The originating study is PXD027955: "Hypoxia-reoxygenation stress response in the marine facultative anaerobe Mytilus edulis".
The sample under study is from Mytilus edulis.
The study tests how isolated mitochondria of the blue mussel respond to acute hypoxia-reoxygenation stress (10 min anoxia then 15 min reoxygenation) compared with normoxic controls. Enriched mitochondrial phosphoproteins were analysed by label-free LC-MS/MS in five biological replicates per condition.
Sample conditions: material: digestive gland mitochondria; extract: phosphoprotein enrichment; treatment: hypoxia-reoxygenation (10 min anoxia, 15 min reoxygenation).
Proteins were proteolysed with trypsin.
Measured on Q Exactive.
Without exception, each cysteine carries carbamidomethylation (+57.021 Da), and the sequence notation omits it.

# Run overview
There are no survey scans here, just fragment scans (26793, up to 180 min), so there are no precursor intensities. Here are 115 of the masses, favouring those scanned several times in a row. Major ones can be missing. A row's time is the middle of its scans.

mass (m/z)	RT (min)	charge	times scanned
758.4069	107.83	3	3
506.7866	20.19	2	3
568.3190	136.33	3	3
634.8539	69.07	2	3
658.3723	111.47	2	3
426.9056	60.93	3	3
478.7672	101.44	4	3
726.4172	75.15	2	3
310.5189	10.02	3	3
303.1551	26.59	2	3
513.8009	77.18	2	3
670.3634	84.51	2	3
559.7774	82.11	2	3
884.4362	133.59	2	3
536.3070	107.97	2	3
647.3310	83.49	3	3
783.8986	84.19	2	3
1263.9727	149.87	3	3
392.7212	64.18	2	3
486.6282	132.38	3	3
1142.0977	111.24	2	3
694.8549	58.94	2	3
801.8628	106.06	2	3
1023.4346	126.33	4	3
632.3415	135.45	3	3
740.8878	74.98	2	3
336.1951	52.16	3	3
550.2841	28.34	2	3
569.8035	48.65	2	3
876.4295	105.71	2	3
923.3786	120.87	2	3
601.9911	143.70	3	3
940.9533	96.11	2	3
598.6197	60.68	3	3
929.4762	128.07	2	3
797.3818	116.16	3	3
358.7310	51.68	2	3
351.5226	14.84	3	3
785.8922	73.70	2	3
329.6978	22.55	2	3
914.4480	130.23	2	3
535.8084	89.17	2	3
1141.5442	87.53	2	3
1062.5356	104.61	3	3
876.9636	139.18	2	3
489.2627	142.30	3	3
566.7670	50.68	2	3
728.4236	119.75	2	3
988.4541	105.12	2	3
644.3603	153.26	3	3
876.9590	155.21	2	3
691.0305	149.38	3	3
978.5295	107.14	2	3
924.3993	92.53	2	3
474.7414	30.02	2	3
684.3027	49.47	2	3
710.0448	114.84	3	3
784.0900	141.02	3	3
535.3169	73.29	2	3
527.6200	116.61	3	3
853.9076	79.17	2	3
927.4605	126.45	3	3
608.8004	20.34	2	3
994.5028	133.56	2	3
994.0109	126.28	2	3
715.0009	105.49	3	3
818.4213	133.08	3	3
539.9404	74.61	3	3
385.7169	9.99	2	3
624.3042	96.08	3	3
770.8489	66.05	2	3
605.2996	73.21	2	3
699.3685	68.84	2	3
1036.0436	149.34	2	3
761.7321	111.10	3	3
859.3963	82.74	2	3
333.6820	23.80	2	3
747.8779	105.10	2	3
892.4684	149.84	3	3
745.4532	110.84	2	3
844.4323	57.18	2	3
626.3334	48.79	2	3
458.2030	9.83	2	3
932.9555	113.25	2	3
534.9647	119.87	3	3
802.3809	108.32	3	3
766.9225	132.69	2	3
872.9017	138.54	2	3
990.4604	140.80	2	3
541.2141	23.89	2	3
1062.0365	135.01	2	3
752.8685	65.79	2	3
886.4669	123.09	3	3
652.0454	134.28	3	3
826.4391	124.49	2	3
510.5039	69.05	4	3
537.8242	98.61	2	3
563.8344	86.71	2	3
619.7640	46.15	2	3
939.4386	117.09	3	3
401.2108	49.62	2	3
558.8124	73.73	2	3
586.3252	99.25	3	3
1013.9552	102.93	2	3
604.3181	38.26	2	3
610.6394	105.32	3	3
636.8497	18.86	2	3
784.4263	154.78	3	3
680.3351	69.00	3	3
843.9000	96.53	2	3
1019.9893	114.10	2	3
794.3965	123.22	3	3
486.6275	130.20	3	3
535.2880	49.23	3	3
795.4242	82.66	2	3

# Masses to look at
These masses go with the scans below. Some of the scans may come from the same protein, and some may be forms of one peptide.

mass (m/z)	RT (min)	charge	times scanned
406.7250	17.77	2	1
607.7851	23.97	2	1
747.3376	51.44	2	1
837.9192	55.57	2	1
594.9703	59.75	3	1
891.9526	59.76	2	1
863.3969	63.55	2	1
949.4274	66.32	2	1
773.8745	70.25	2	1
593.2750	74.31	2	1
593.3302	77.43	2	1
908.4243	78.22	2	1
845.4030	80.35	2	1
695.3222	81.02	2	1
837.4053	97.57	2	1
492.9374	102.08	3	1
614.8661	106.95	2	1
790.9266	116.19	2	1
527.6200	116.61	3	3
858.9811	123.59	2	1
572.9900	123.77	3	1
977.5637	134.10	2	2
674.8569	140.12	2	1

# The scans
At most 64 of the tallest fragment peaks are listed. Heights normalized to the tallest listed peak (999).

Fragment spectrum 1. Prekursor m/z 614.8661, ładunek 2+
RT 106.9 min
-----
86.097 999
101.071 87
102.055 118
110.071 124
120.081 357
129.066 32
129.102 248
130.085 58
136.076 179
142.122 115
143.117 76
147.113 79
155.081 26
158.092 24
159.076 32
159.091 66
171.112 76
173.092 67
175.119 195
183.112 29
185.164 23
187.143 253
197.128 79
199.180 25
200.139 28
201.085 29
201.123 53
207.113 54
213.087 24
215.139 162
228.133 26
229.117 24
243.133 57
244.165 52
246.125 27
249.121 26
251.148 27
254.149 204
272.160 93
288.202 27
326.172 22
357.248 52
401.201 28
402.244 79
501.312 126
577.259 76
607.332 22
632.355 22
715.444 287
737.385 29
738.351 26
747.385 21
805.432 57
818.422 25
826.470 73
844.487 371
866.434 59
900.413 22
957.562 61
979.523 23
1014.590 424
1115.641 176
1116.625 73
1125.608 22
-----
Ion assignments:
immonium L/I	86.097
y9	1014.590
y7	844.487
y6	715.444
a2	187.143
b3-H2O	254.149
y1	175.119
y10	1115.641
b2	215.139
y4	501.312
immonium E	102.055
b3	272.160
b2-H2O	197.128
y3	402.244
internal GL-CO	143.117
internal GL	171.112
y7-H2O	826.470
y8	957.562
internal LE	243.133
a3	244.165
internal TG	159.076
internal TGLE	401.201
internal NL-CO	200.139
y2	288.202
internal NL	228.133
y1-NH3	158.092
Possible identities:
#1 ITGLETLVNLR, probability 99%

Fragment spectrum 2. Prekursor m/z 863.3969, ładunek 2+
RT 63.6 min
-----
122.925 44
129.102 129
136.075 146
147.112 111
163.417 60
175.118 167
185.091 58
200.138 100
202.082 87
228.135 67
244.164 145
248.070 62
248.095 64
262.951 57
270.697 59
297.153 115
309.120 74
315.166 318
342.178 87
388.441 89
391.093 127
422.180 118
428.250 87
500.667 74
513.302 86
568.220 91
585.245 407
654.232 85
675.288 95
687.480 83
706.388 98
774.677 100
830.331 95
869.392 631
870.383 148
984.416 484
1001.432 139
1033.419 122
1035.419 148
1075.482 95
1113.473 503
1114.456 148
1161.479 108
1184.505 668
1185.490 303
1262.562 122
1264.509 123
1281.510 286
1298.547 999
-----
Ion assignments:
y11	1298.547
y10	1184.505
y7	869.392
y9	1113.473
y8	984.416
y4	585.245
b3	315.166
y11-NH3	1281.510
y1	175.118
immonium Y	136.075
y3	422.180
b3-H2O	297.153
internal NI-CO	200.138
y4-NH3	568.220
internal NIN	342.178
internal SN	202.082
b4	428.250
internal NI	228.135
internal SC	248.070
Possible identities:
#1 ISNINAEDNGIYSCR, probability 99%

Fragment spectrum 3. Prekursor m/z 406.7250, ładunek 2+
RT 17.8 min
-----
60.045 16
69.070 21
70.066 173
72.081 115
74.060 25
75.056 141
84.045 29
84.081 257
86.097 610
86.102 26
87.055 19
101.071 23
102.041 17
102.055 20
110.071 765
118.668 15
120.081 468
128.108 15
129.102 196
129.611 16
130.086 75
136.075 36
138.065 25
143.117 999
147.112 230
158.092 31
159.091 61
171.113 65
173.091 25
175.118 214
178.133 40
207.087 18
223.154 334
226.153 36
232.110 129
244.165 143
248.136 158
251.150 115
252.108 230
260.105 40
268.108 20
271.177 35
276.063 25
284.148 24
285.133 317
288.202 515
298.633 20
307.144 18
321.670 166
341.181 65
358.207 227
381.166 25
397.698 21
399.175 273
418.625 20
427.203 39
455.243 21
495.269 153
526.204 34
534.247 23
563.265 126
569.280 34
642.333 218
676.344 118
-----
Ion assignments:
a2	143.117
immonium H	110.071
immonium L/I	86.097
immonium F	120.081
internal FH	285.133
internal FHN	399.175
immonium K-NH3	84.081
internal HN	252.108
y1	147.112
y3	358.207
y5	642.333
y1-H2O	129.102
immonium P	70.066
y5++	321.670
y4++	248.136
y4	495.269
y2	244.165
y1-NH3	130.086
y3-NH3	341.181
b2	171.113
y2-H2O	226.153
b5	569.280
b4	455.243
immonium N	87.055
Possible identities:
#1 GIFHNPK, probability 99%

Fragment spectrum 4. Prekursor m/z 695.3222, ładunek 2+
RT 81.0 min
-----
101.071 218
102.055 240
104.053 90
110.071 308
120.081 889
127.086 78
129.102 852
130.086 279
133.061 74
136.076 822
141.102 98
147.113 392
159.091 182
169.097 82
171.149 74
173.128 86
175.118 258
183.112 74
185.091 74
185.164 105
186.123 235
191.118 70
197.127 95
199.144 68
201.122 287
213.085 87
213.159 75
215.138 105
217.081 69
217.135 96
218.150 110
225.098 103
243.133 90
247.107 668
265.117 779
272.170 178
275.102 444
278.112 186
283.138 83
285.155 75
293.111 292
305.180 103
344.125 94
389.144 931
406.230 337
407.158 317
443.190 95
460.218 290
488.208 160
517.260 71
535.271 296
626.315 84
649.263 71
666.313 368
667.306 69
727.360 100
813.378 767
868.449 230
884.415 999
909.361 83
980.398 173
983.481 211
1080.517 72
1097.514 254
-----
Ion assignments:
y8	884.415
b3-H2O	389.144
immonium F	120.081
y1-H2O	129.102
immonium Y	136.076
a2	265.117
y7	813.378
b2-H2O	275.102
y1	147.113
y6	666.313
y4	406.230
b3	407.158
y5	535.271
b2	293.111
y2-NH3	201.122
y1-NH3	130.086
y10	1097.514
a1	102.055
y9	983.481
internal YN	278.112
b4-H2O	488.208
y2	218.150
y3	305.180
immonium M	104.053
internal NVA	285.155
y10-NH3	1080.517
y5-H2O	517.260
Possible identities:
#1 EYNVAFMETSAK, probability 99%

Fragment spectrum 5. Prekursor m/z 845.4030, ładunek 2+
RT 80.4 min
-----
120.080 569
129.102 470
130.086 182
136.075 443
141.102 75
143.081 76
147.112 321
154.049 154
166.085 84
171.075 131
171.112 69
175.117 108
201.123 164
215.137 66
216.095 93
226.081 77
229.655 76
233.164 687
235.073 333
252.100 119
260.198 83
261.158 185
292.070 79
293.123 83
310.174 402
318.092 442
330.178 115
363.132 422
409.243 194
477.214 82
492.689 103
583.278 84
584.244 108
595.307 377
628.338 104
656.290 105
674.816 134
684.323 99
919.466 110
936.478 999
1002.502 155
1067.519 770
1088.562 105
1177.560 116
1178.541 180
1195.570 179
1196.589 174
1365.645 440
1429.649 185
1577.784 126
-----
Ion assignments:
y9	936.478
y10	1067.519
a2	233.164
immonium F	120.080
y1-H2O	129.102
immonium Y	136.075
y13-CH4SO	1365.645
internal SM[+15.9949]Q	363.132
y2	310.174
y5	595.307
internal SM[+15.9949]	235.073
y1	147.112
y3	409.243
y13	1429.649
b2	261.158
y1-NH3	130.086
y11-NH3	1178.541
y11	1195.570
internal IS	201.123
y11-H2O	1177.560
b3-H2O	330.178
y9-NH3	919.466
b4-H2O	477.214
internal LG	171.112
Possible identities:
#1 FISM[+15.9949]QMGGNLGEVYK, probability 99%

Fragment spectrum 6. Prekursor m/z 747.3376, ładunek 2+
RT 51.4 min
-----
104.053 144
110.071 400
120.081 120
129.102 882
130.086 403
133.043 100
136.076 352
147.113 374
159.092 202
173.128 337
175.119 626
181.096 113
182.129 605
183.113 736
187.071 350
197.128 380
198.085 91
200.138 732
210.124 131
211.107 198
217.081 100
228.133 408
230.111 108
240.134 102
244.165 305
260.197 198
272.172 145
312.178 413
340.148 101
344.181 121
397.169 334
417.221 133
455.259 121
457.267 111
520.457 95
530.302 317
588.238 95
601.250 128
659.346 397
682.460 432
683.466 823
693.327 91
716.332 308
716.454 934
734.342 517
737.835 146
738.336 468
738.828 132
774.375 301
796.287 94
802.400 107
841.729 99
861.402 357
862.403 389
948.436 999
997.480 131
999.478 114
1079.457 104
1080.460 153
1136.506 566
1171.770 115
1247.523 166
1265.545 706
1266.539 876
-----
Ion assignments: none made
Possible identities: unidentified

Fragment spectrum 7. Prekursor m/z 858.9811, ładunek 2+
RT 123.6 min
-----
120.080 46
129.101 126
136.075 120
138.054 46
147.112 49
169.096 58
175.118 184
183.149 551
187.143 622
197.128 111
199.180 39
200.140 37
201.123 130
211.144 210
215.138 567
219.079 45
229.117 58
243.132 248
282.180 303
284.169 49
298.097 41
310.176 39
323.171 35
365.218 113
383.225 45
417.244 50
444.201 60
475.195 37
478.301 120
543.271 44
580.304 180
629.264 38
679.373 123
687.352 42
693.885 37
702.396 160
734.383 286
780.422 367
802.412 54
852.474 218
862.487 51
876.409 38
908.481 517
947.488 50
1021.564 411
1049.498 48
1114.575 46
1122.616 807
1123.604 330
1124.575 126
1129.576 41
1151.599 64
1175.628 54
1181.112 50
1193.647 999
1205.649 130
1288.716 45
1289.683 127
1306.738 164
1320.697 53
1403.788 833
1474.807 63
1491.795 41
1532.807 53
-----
Ion assignments:
y10	1193.647
y12	1403.788
y9	1122.616
a2	215.138
internal PI-CO	183.149
y7	908.481
y8	1021.564
y6	780.422
internal LAP	282.180
b2	243.132
internal PI	211.144
y1	175.118
y4	580.304
y11	1306.738
y12++	702.396
internal TV	201.123
y5	679.373
immonium Y	136.075
y13	1474.807
internal AP	169.096
y10-H2O	1175.628
y3	417.244
y11-H2O	1288.716
internal PIAT	383.225
y12-NH3++	693.885
Possible identities:
#1 ELAPIATLQTVYLER, probability 99%

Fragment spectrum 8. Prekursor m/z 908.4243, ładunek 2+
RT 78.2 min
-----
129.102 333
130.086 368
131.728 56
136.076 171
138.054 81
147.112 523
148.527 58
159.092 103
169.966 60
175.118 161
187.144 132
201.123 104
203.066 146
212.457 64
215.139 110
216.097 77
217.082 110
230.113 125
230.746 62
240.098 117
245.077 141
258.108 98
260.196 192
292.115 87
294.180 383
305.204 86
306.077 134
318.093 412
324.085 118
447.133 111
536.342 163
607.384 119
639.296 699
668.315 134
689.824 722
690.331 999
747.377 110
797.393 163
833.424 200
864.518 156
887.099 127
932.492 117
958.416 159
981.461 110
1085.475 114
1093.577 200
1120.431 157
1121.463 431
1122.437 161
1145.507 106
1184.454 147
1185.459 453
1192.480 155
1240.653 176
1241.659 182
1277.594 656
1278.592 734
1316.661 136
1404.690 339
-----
Ion assignments:
y1	147.112
b3	318.093
y1-NH3	130.086
y1-H2O	129.102
y9	1093.577
y2	260.196
y10 13C	1241.659
y10	1240.653
immonium Y	136.076
y4	536.342
y7	864.518
b2	203.066
y5	607.384
b4	447.133
Possible identities:
#1 SDDEQFNDEKAYLIK isolated at M+1, probability 95%

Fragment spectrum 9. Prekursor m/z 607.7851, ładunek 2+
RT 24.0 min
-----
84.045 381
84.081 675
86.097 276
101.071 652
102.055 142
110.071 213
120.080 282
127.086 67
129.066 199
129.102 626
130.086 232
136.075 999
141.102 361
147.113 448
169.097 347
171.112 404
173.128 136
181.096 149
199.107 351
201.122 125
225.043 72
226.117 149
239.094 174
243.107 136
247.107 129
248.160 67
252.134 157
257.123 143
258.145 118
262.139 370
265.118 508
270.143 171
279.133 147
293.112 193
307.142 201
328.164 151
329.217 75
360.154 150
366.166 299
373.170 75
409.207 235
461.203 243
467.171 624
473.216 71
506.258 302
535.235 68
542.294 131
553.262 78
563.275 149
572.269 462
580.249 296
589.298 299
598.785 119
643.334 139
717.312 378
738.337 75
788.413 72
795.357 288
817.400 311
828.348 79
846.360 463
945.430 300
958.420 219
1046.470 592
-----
Ion assignments:
immonium K-NH3	84.081
y1-H2O	129.102
y3	467.171
y8	1046.470
y6	846.360
y9++	572.269
y1	147.113
immonium E-H2O	84.045
y5	717.312
a2	141.102
b2	169.097
y7	945.430
y4	580.249
immonium L/I	86.097
y1-NH3	130.086
immonium H	110.071
y2	307.142
b3	270.143
b3-H2O	252.134
immonium E	102.055
precursor-H2O++	598.785
y6-H2O	828.348
y7++	473.216
Possible identities:
#1 APTVEHICCK, probability 99%

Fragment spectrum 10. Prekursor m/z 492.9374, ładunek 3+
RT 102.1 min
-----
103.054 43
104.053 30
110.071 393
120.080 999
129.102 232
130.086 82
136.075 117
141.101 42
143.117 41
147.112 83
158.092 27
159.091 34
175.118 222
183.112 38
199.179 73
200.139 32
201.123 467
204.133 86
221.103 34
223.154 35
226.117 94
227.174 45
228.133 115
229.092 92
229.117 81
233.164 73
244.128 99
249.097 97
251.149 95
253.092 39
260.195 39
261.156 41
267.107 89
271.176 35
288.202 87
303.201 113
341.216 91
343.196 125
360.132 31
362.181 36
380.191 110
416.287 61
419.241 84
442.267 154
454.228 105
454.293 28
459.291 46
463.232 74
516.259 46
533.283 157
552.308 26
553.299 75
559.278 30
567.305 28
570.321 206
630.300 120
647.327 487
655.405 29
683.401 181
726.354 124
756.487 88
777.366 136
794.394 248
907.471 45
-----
Ion assignments:
immonium F	120.080
y5	647.327
y6	794.394
y1	175.118
b5	570.321
b6	683.401
y4	533.283
b4	442.267
y6-NH3	777.366
b3	343.196
y5-NH3	630.300
internal VQ	228.133
b2	244.128
b2-H2O	226.117
internal NN	229.092
internal VQI	341.216
y2	288.202
y3	419.241
b5-NH3	553.299
y4-NH3	516.259
y7	907.471
y2-NH3	271.176
internal VQ-CO	200.139
internal NNM	360.132
immonium M	104.053
y1-NH3	158.092
b5-H2O	552.308
Possible identities:
#1 KDVVQIFNNMLR, probability 99%

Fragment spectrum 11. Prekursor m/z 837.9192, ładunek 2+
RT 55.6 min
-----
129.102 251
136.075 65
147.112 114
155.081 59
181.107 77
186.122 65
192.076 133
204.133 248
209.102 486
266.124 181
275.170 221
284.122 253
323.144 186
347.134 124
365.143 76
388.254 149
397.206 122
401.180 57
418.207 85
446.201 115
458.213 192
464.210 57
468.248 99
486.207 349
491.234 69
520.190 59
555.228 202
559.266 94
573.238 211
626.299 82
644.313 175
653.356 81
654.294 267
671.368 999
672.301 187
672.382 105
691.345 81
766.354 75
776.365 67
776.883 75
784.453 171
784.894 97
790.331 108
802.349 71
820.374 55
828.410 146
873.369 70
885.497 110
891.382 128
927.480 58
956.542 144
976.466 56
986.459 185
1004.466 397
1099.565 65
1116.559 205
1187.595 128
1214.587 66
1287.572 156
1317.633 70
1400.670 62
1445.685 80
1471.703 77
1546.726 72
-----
Ion assignments:
y7	671.368
b9	1004.466
internal PGE	284.122
y1-H2O	129.102
y2	204.133
y3	275.170
y11	1116.559
b9-H2O	986.459
y8	784.453
b12	1287.572
y4	388.254
y10	956.542
b8	891.382
y12	1187.595
internal LPGE	397.206
b8++	446.201
y1	147.112
y9	885.497
b7	790.331
b5	559.266
y7-H2O	653.356
y14	1445.685
b14	1471.703
y15	1546.726
b8-H2O	873.369
y2-H2O	186.122
b13	1400.670
internal PG	155.081
a9	976.466
Possible identities:
#1 KTEEACATLPGELAGK, probability 99%

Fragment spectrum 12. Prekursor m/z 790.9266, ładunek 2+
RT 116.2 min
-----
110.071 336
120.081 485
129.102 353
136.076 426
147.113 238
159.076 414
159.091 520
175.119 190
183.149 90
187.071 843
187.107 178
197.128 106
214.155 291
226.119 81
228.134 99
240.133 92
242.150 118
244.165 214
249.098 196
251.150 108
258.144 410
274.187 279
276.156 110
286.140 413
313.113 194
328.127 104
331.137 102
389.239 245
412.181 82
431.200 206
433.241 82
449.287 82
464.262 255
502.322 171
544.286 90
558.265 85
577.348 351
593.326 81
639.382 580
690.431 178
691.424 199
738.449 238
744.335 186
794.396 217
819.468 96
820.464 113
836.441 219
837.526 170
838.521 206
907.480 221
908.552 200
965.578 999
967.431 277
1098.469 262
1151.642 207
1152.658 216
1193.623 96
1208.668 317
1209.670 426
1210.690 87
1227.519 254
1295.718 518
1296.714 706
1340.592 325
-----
Ion assignments:
y9	965.578
b2	187.071
y12 13C	1296.714
y5	639.382
immonium W	159.091
y12	1295.718
y11 13C	1209.670
a2	159.076
b3	286.140
a3	258.144
y1-H2O	129.102
immonium H	110.071
y11	1208.668
y3	389.239
y1	147.113
y6	738.449
y10	1151.642
y8	908.552
b8	744.335
internal VS	187.107
y4	502.322
y7	837.526
y2	276.156
internal HI	251.150
internal SGW	331.137
internal GAV	228.134
internal VVHI	449.287
b5-H2O	412.181
Possible identities:
#1 DAVSGWGAVVHIIEK, probability 99%

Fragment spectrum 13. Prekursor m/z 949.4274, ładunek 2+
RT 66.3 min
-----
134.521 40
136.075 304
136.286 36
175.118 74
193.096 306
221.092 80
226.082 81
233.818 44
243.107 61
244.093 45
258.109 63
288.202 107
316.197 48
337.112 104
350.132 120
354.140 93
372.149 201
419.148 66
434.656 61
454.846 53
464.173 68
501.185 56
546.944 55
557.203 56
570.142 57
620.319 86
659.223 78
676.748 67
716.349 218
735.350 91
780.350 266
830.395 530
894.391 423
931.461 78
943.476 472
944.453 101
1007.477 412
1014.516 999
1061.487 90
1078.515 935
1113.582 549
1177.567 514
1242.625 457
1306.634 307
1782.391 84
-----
Ion assignments:
y9-CH4SO	1014.516
y9	1078.515
y10-CH4SO	1113.582
y14-H2O++	830.395
y10	1177.567
y8-CH4SO	943.476
y11-CH4SO	1242.625
y7	894.391
y8	1007.477
y11	1306.634
a2	193.096
immonium Y	136.075
y6	780.350
y6-CH4SO	716.349
internal ENQ	372.149
b3	350.132
y2	288.202
internal ENQ-H2O	354.140
y9-NH3	1061.487
y5	620.319
internal EN-H2O	226.082
b2	221.092
y1	175.118
b4	464.173
internal QE	258.109
internal NQ	243.107
internal EN	244.093
Possible identities:
#1 GYENQEVALNCGQM[+15.9949]LR, probability 99%

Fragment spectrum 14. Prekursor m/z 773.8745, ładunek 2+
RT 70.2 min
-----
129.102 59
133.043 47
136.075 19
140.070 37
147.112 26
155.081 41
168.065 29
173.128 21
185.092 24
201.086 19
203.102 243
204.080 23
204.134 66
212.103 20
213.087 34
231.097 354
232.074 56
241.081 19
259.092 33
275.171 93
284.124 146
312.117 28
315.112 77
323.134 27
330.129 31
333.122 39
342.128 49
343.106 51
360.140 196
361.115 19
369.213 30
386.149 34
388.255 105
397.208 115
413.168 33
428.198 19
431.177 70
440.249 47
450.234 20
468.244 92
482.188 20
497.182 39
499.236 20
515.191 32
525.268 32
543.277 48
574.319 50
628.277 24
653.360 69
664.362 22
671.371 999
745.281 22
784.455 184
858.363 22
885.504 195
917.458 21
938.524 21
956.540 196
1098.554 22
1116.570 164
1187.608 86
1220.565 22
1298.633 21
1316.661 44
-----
Compared with scan 11, the neutral mass is about 128.09 Da lighter. Recurring here: that scan's y3, y4, y7, y8, y9, y10, y11 and y12. Shifted by that mass: scan 11's b5 to 431.177 (b4 here).
Ion assignments:
y7	671.371
b2	231.097
a2	203.102
y10	956.540
b3	360.140
y9	885.504
y8	784.455
y11	1116.570
internal PGE	284.124
internal LPGE	397.208
y4	388.255
y3	275.171
internal PGELA	468.244
y12	1187.608
internal CAT-H2O	315.112
b4	431.177
y7-H2O	653.360
y2	204.134
y1-H2O	129.102
internal AC	232.074
internal EAC-H2O	343.106
y6	574.319
b3-H2O	342.128
immonium C(cam)	133.043
y13	1316.661
internal PG	155.081
internal CAT	333.122
b2-H2O	213.087
b4-H2O	413.168
internal EE	259.092
internal PGELAG	525.268
internal EEA	330.129
internal TLPG	369.213
internal EEA-H2O	312.117
y1	147.112
internal AC-CO	204.080
y11-H2O	1098.554
b7-H2O	745.281
b8-H2O	858.363
y13-H2O	1298.633
y10-H2O	938.524
internal EA	201.086
internal EAC	361.115
internal EE-H2O	241.081
Possible identities:
#1 TEEACATLPGELAGK, probability 99%

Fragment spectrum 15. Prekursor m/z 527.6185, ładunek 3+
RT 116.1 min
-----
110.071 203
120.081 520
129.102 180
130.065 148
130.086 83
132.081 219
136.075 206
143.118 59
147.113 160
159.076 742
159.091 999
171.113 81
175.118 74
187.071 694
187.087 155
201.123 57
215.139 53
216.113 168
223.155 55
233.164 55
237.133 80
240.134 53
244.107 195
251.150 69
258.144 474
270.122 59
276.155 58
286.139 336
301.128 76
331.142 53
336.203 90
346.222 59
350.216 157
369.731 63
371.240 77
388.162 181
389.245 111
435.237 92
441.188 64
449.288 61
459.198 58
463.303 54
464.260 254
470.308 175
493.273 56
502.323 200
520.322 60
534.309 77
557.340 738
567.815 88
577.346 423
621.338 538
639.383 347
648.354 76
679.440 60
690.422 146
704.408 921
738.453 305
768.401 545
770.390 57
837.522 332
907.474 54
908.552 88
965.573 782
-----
The same neutral mass as scan 12, in a different charge state and at about the same time. The peaks in common include scan 12's y2, y3, y4, y5, y6, y7, y8 and y9.
Ion assignments:
immonium W	159.091
y9	965.573
a2	159.076
b2	187.071
a3	258.144
y5	639.383
b3	286.139
y7	837.522
y6	738.453
immonium H	110.071
y4	502.323
internal GW	244.107
internal SGWG	388.162
y1-H2O	129.102
internal GW-CO	216.113
y1	147.113
internal VHI	350.216
y3	389.245
internal VVH	336.203
y8	908.552
y10-NH3++	567.815
y1-NH3	130.086
internal AV	171.113
internal VH	237.133
y12++	648.354
internal GWG	301.128
internal HI	251.150
y6++	369.731
internal VVHI	449.288
internal AV-CO	143.118
y2	276.155
internal HI-CO	223.155
internal VHII	463.303
internal SGW	331.142
Possible identities:
#1 DAVSGWGAVVHIIEK, probability 99%

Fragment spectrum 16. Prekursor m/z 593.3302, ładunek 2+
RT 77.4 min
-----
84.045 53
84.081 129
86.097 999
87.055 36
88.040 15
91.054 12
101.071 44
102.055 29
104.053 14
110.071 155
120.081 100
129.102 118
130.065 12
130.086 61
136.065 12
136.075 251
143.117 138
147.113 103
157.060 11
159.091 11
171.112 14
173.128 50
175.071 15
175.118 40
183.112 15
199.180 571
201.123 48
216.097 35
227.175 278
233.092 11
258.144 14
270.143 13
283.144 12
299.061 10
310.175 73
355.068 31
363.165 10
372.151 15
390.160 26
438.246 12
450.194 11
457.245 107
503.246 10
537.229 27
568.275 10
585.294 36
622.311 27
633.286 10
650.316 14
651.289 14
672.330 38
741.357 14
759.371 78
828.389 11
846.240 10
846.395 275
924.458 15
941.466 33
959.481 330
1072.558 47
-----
Ion assignments:
immonium L/I	86.097
a2	199.180
y8	959.481
b2	227.175
y7	846.395
immonium Y	136.075
immonium K-NH3	84.081
y1-H2O	129.102
y3	457.245
y1	147.113
immonium F	120.081
y6	759.371
y2	310.175
y1-NH3	130.086
immonium Q-NH3	84.045
internal LS-CO	173.128
internal LS	201.123
y9	1072.558
immonium Q	101.071
y5	672.330
y4	585.294
internal SQ	216.097
y8-H2O	941.466
internal SSSQ	390.160
internal LS-H2O	183.112
internal SS	175.071
y6-H2O	741.357
internal SSQF	450.194
y7-H2O	828.389
internal SS-H2O	157.060
internal SQF	363.165
y4-NH3	568.275
Possible identities:
#1 ILLSSSQFYK, probability 99%

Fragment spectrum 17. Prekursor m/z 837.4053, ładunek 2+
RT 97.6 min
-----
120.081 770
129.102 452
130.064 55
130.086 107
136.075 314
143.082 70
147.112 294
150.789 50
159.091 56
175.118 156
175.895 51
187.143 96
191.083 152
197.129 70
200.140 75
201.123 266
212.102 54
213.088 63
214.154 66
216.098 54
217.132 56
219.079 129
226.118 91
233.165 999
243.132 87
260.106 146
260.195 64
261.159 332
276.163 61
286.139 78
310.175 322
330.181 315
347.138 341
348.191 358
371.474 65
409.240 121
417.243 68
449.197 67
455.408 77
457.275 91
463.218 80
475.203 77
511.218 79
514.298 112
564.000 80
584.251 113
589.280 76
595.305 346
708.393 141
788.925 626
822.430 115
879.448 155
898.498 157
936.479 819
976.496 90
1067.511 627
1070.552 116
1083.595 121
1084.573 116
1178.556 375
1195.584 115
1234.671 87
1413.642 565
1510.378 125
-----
Compared with scan 5, this peptide measures about 16.00 Da lighter. Shared peaks include that scan's b2, y1, y2, y3, y5, y9, y10 and y11. Moved by the same mass: that scan's y13 to 1413.642.
Ion assignments:
a2	233.165
y9	936.479
immonium F	120.081
y10	1067.511
y13	1413.642
y1-H2O	129.102
y11-NH3	1178.556
b3	348.191
y5	595.305
internal SMQ	347.138
b2	261.159
y2	310.175
b3-H2O	330.181
immonium Y	136.075
y1	147.112
internal IS	201.123
y8	879.448
internal SM-CO	191.083
internal MQ	260.106
y6	708.393
internal SM	219.079
y3	409.240
y7	822.430
y11	1195.584
y1-NH3	130.086
internal GEV	286.139
b5-H2O	589.280
Possible identities:
#1 FISMQMGGNLGEVYK, probability 99%

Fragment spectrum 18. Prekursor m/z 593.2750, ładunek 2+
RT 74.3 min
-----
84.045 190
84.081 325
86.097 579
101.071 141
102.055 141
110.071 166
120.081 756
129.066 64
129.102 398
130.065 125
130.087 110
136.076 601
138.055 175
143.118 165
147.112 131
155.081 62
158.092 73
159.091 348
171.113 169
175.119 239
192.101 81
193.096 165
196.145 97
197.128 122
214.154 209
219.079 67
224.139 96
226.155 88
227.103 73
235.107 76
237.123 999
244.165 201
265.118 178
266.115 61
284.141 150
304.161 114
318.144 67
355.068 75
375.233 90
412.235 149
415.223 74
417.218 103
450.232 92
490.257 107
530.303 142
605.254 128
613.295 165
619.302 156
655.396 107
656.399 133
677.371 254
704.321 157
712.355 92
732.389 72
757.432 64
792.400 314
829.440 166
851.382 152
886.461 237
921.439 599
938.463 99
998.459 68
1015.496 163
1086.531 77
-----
Ion assignments:
a2	237.123
immonium F	120.081
immonium Y	136.076
y7	921.439
immonium L/I	86.097
y6	792.400
y5	677.371
y1	175.119
immonium E-H2O	84.045
b2	265.118
y4	530.303
immonium E	102.055
immonium Q	101.071
y3	417.218
y1-NH3	158.092
Possible identities:
#1 TYEDFIQNR, probability 90%

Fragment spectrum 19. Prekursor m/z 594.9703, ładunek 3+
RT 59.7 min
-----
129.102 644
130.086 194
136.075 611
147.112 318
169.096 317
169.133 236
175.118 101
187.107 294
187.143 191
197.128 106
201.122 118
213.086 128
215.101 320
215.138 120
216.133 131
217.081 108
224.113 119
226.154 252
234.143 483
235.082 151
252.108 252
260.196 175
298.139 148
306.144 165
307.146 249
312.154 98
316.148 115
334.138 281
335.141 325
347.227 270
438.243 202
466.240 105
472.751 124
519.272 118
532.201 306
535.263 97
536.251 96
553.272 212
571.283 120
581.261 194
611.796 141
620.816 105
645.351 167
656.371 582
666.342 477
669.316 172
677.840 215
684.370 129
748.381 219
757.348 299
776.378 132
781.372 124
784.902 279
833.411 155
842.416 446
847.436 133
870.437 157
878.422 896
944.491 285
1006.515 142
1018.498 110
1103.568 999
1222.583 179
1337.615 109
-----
Ion assignments:
y10	1103.568
y8	878.422
y1-H2O	129.102
y2	234.143
y6	666.342
y15++	842.416
b2	215.101
y1	147.112
internal PDFGD	532.201
a2	187.107
y14++	784.902
y3	347.227
internal PK	226.154
internal NH	252.108
y12++	677.840
y1-NH3	130.086
internal TI-CO	187.143
y15-H2O++	833.411
b3-H2O	298.139
y9	1006.515
y2-H2O	216.133
internal PD	213.086
y7	781.372
internal TI	215.138
internal NH-CO	224.113
y5	519.272
internal IS	201.122
b3	316.148
internal DT	217.081
internal TI-H2O	197.128
y11++	620.816
internal TINH	466.240
Possible identities:
#1 VDTINHPKPDFGDISK, probability 99%

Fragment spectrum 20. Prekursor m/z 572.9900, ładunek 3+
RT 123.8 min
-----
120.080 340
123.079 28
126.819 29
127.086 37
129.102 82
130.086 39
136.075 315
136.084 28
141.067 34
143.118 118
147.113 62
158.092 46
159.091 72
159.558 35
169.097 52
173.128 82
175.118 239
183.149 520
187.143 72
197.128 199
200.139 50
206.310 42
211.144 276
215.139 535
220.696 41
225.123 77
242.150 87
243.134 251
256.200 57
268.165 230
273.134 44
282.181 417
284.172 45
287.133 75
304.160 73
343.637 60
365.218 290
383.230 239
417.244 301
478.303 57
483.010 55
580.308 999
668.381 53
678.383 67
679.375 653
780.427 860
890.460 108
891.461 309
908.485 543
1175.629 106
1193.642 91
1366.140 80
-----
Same neutral mass as scan 7, at another charge and at about the same time. The peaks in common include that scan's b2, y1, y3, y4, y5, y6, y7 and y10.
Ion assignments:
y4	580.308
y6	780.427
y5	679.375
y7	908.485
a2	215.139
internal PI-CO	183.149
internal LAP	282.181
immonium Y	136.075
y7-NH3	891.461
y3	417.244
internal PI	211.144
b2	243.134
y1	175.118
internal PIAT	383.230
y7-H2O	890.460
y10-H2O	1175.629
y10	1193.642
internal LQ	242.150
b2-H2O	225.123
y2-NH3	287.133
y2	304.160
b7-H2O	678.383
internal AP	169.097
y1-NH3	158.092
Possible identities:
#1 ELAPIATLQTVYLER, probability 99%

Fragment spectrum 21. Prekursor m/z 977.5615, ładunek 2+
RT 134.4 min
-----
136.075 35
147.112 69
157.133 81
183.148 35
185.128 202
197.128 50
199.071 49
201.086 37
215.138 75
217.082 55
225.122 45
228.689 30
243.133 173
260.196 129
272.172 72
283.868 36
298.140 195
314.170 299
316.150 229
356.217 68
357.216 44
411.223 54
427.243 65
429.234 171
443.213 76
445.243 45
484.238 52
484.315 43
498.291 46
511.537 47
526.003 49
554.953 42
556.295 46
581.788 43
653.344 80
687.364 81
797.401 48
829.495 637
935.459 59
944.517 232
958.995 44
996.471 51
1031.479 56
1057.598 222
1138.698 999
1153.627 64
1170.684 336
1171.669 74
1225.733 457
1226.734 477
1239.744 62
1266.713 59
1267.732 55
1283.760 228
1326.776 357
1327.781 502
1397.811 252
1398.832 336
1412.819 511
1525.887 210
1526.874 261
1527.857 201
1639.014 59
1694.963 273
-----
Ion assignments: none made
Possible identities: unassigned

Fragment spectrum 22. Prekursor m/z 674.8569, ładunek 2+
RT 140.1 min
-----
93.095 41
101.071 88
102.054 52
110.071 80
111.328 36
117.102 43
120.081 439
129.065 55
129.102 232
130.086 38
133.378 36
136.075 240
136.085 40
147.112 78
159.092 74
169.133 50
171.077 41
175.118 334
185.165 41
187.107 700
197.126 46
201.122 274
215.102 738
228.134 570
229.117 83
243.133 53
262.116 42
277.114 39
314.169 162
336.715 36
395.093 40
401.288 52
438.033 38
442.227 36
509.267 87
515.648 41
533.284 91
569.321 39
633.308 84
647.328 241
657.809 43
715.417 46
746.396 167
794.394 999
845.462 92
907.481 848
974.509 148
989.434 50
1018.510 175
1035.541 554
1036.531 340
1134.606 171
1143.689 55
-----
Against scan 10, this peptide measures about 128.09 Da lighter. Shared peaks include that scan's y1, y4, y5, y6 and y7. Shifted by that mass: scan 10's b3 to 215.102 (b2 here), b4 to 314.169 (b3 here), b5 to 442.227 (b4 here).
Ion assignments:
y6	794.394
y7	907.481
b2	215.102
a2	187.107
internal VQ	228.134
y8	1035.541
immonium F	120.081
y1	175.118
y5	647.328
y8-NH3	1018.510
y9	1134.606
b3	314.169
y4	533.284
immonium Q	101.071
internal FN	262.116
b4	442.227
Possible identities:
#1 DVVQIFNNMLR, probability 99%

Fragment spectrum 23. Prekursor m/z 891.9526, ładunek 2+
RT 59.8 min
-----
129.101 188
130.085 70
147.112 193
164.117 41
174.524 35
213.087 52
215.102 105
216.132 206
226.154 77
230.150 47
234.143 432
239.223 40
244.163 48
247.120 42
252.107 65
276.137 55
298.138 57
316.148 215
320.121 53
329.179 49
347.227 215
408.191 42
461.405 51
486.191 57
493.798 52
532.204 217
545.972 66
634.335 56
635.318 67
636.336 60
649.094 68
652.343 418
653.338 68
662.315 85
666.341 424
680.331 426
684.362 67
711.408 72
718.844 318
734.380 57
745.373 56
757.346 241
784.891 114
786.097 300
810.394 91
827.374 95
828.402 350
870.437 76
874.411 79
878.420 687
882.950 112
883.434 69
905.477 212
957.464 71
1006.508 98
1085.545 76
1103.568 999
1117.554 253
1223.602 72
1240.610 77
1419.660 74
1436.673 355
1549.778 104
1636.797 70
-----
Same neutral mass as scan 19, at another charge and at about the same time. Recurring here: that scan's b3, y1, y2, y3, y6, y8, y9 and y10.
Ion assignments:
y10	1103.568
y8	878.420
y2	234.143
b6	680.331
y6	666.341
b13	1436.673
b13++	718.844
b10	1117.554
internal PDFGD	532.204
y3	347.227
b3	316.148
b8	905.477
y2-H2O	216.132
y1	147.112
y1-H2O	129.101
precursor-H2O++	882.950
b2	215.102
y9	1006.508
b6-H2O	662.315
internal PK	226.154
y10-H2O	1085.545
b13-NH3	1419.660
y11-NH3	1223.602
b15	1636.797
y1-NH3	130.085
precursor-NH3++	883.434
internal NH	252.107
y13++	734.380
b3-H2O	298.138
internal DFG	320.121
internal PD	213.087
internal TIN	329.179
Possible identities:
#1 VDTINHPKPDFGDISK, probability 99%

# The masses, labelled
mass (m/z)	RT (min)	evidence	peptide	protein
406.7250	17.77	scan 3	GIFHNPK	E2.7.3.3 (A0A8S3R8F7)
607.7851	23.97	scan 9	APTVEHICCK	CAB39 (A0A8S3UV17)
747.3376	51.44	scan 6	unknown	-
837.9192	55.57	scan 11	KTEEACATLPGELAGK	E2.7.3.3 (A0A8S3R8F7)
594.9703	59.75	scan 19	VDTINHPKPDFGDISK	E2.7.3.3 (A0A8S3R8F7)
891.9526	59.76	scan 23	VDTINHPKPDFGDISK	E2.7.3.3 (A0A8S3R8F7)
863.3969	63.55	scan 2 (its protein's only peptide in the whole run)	ISNINAEDNGIYSCR	receptor protein-tyrosine kinase (A0A8S3QDE0) (rests on one peptide)
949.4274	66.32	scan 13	GYENQEVALNCGQM[+15.9949]LR	CAB39 (A0A8S3UV17)
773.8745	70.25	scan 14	TEEACATLPGELAGK	E2.7.3.3 (A0A8S3R8F7)
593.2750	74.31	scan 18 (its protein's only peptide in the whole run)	TYEDFIQNR	Lysophospholipid acyltransferase 7 (A0A8S3QXT4) (rests on one peptide)
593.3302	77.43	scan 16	ILLSSSQFYK	CAB39 (A0A8S3UV17)
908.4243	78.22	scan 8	SDDEQFNDEKAYLIK isolated at M+1	CAB39 (A0A8S3UV17)
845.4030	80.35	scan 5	FISM[+15.9949]QMGGNLGEVYK	E2.7.3.3 (A0A8S3R8F7)
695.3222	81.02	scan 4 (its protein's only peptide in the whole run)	EYNVAFMETSAK	RAB26 (A0A8S3SYB7) (rests on one peptide)
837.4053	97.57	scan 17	FISMQMGGNLGEVYK	E2.7.3.3 (A0A8S3R8F7)
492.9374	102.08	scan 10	KDVVQIFNNMLR	CAB39 (A0A8S3UV17)
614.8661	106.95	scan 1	ITGLETLVNLR	PPP1R7 (A0A8S3Q1M4)
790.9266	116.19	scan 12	DAVSGWGAVVHIIEK	Proteasome subunit beta (A0A8S3PRZ5)
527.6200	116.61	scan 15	DAVSGWGAVVHIIEK	Proteasome subunit beta (A0A8S3PRZ5)
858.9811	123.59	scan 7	ELAPIATLQTVYLER	PPP1R7 (A0A8S3Q1M4)
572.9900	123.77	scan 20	ELAPIATLQTVYLER	PPP1R7 (A0A8S3Q1M4)
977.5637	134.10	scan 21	unknown	-
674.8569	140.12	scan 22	DVVQIFNNMLR	CAB39 (A0A8S3UV17)

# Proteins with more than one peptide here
- Scans 1, 7 and 20: 2 peptides of PPP1R7 (MEDL_3825, A0A8S3Q1M4). These scans cover residues 120-130 and 213-227 of its 262 residues.
- Scans 3, 5, 11, 14, 17, 19 and 23: 5 peptides of E2.7.3.3 (MEDL_17600, A0A8S3R8F7). These scans cover residues 89-104, 148-163, 206-212 and 227-241 of its 352 residues.
- Scans 8, 9, 10, 13, 16 and 22: 6 peptides of CAB39 (MEDL_61251, A0A8S3UV17). These scans cover residues 95-106, 113-122, 132-147, 158-167 and 313-327 of its 338 residues.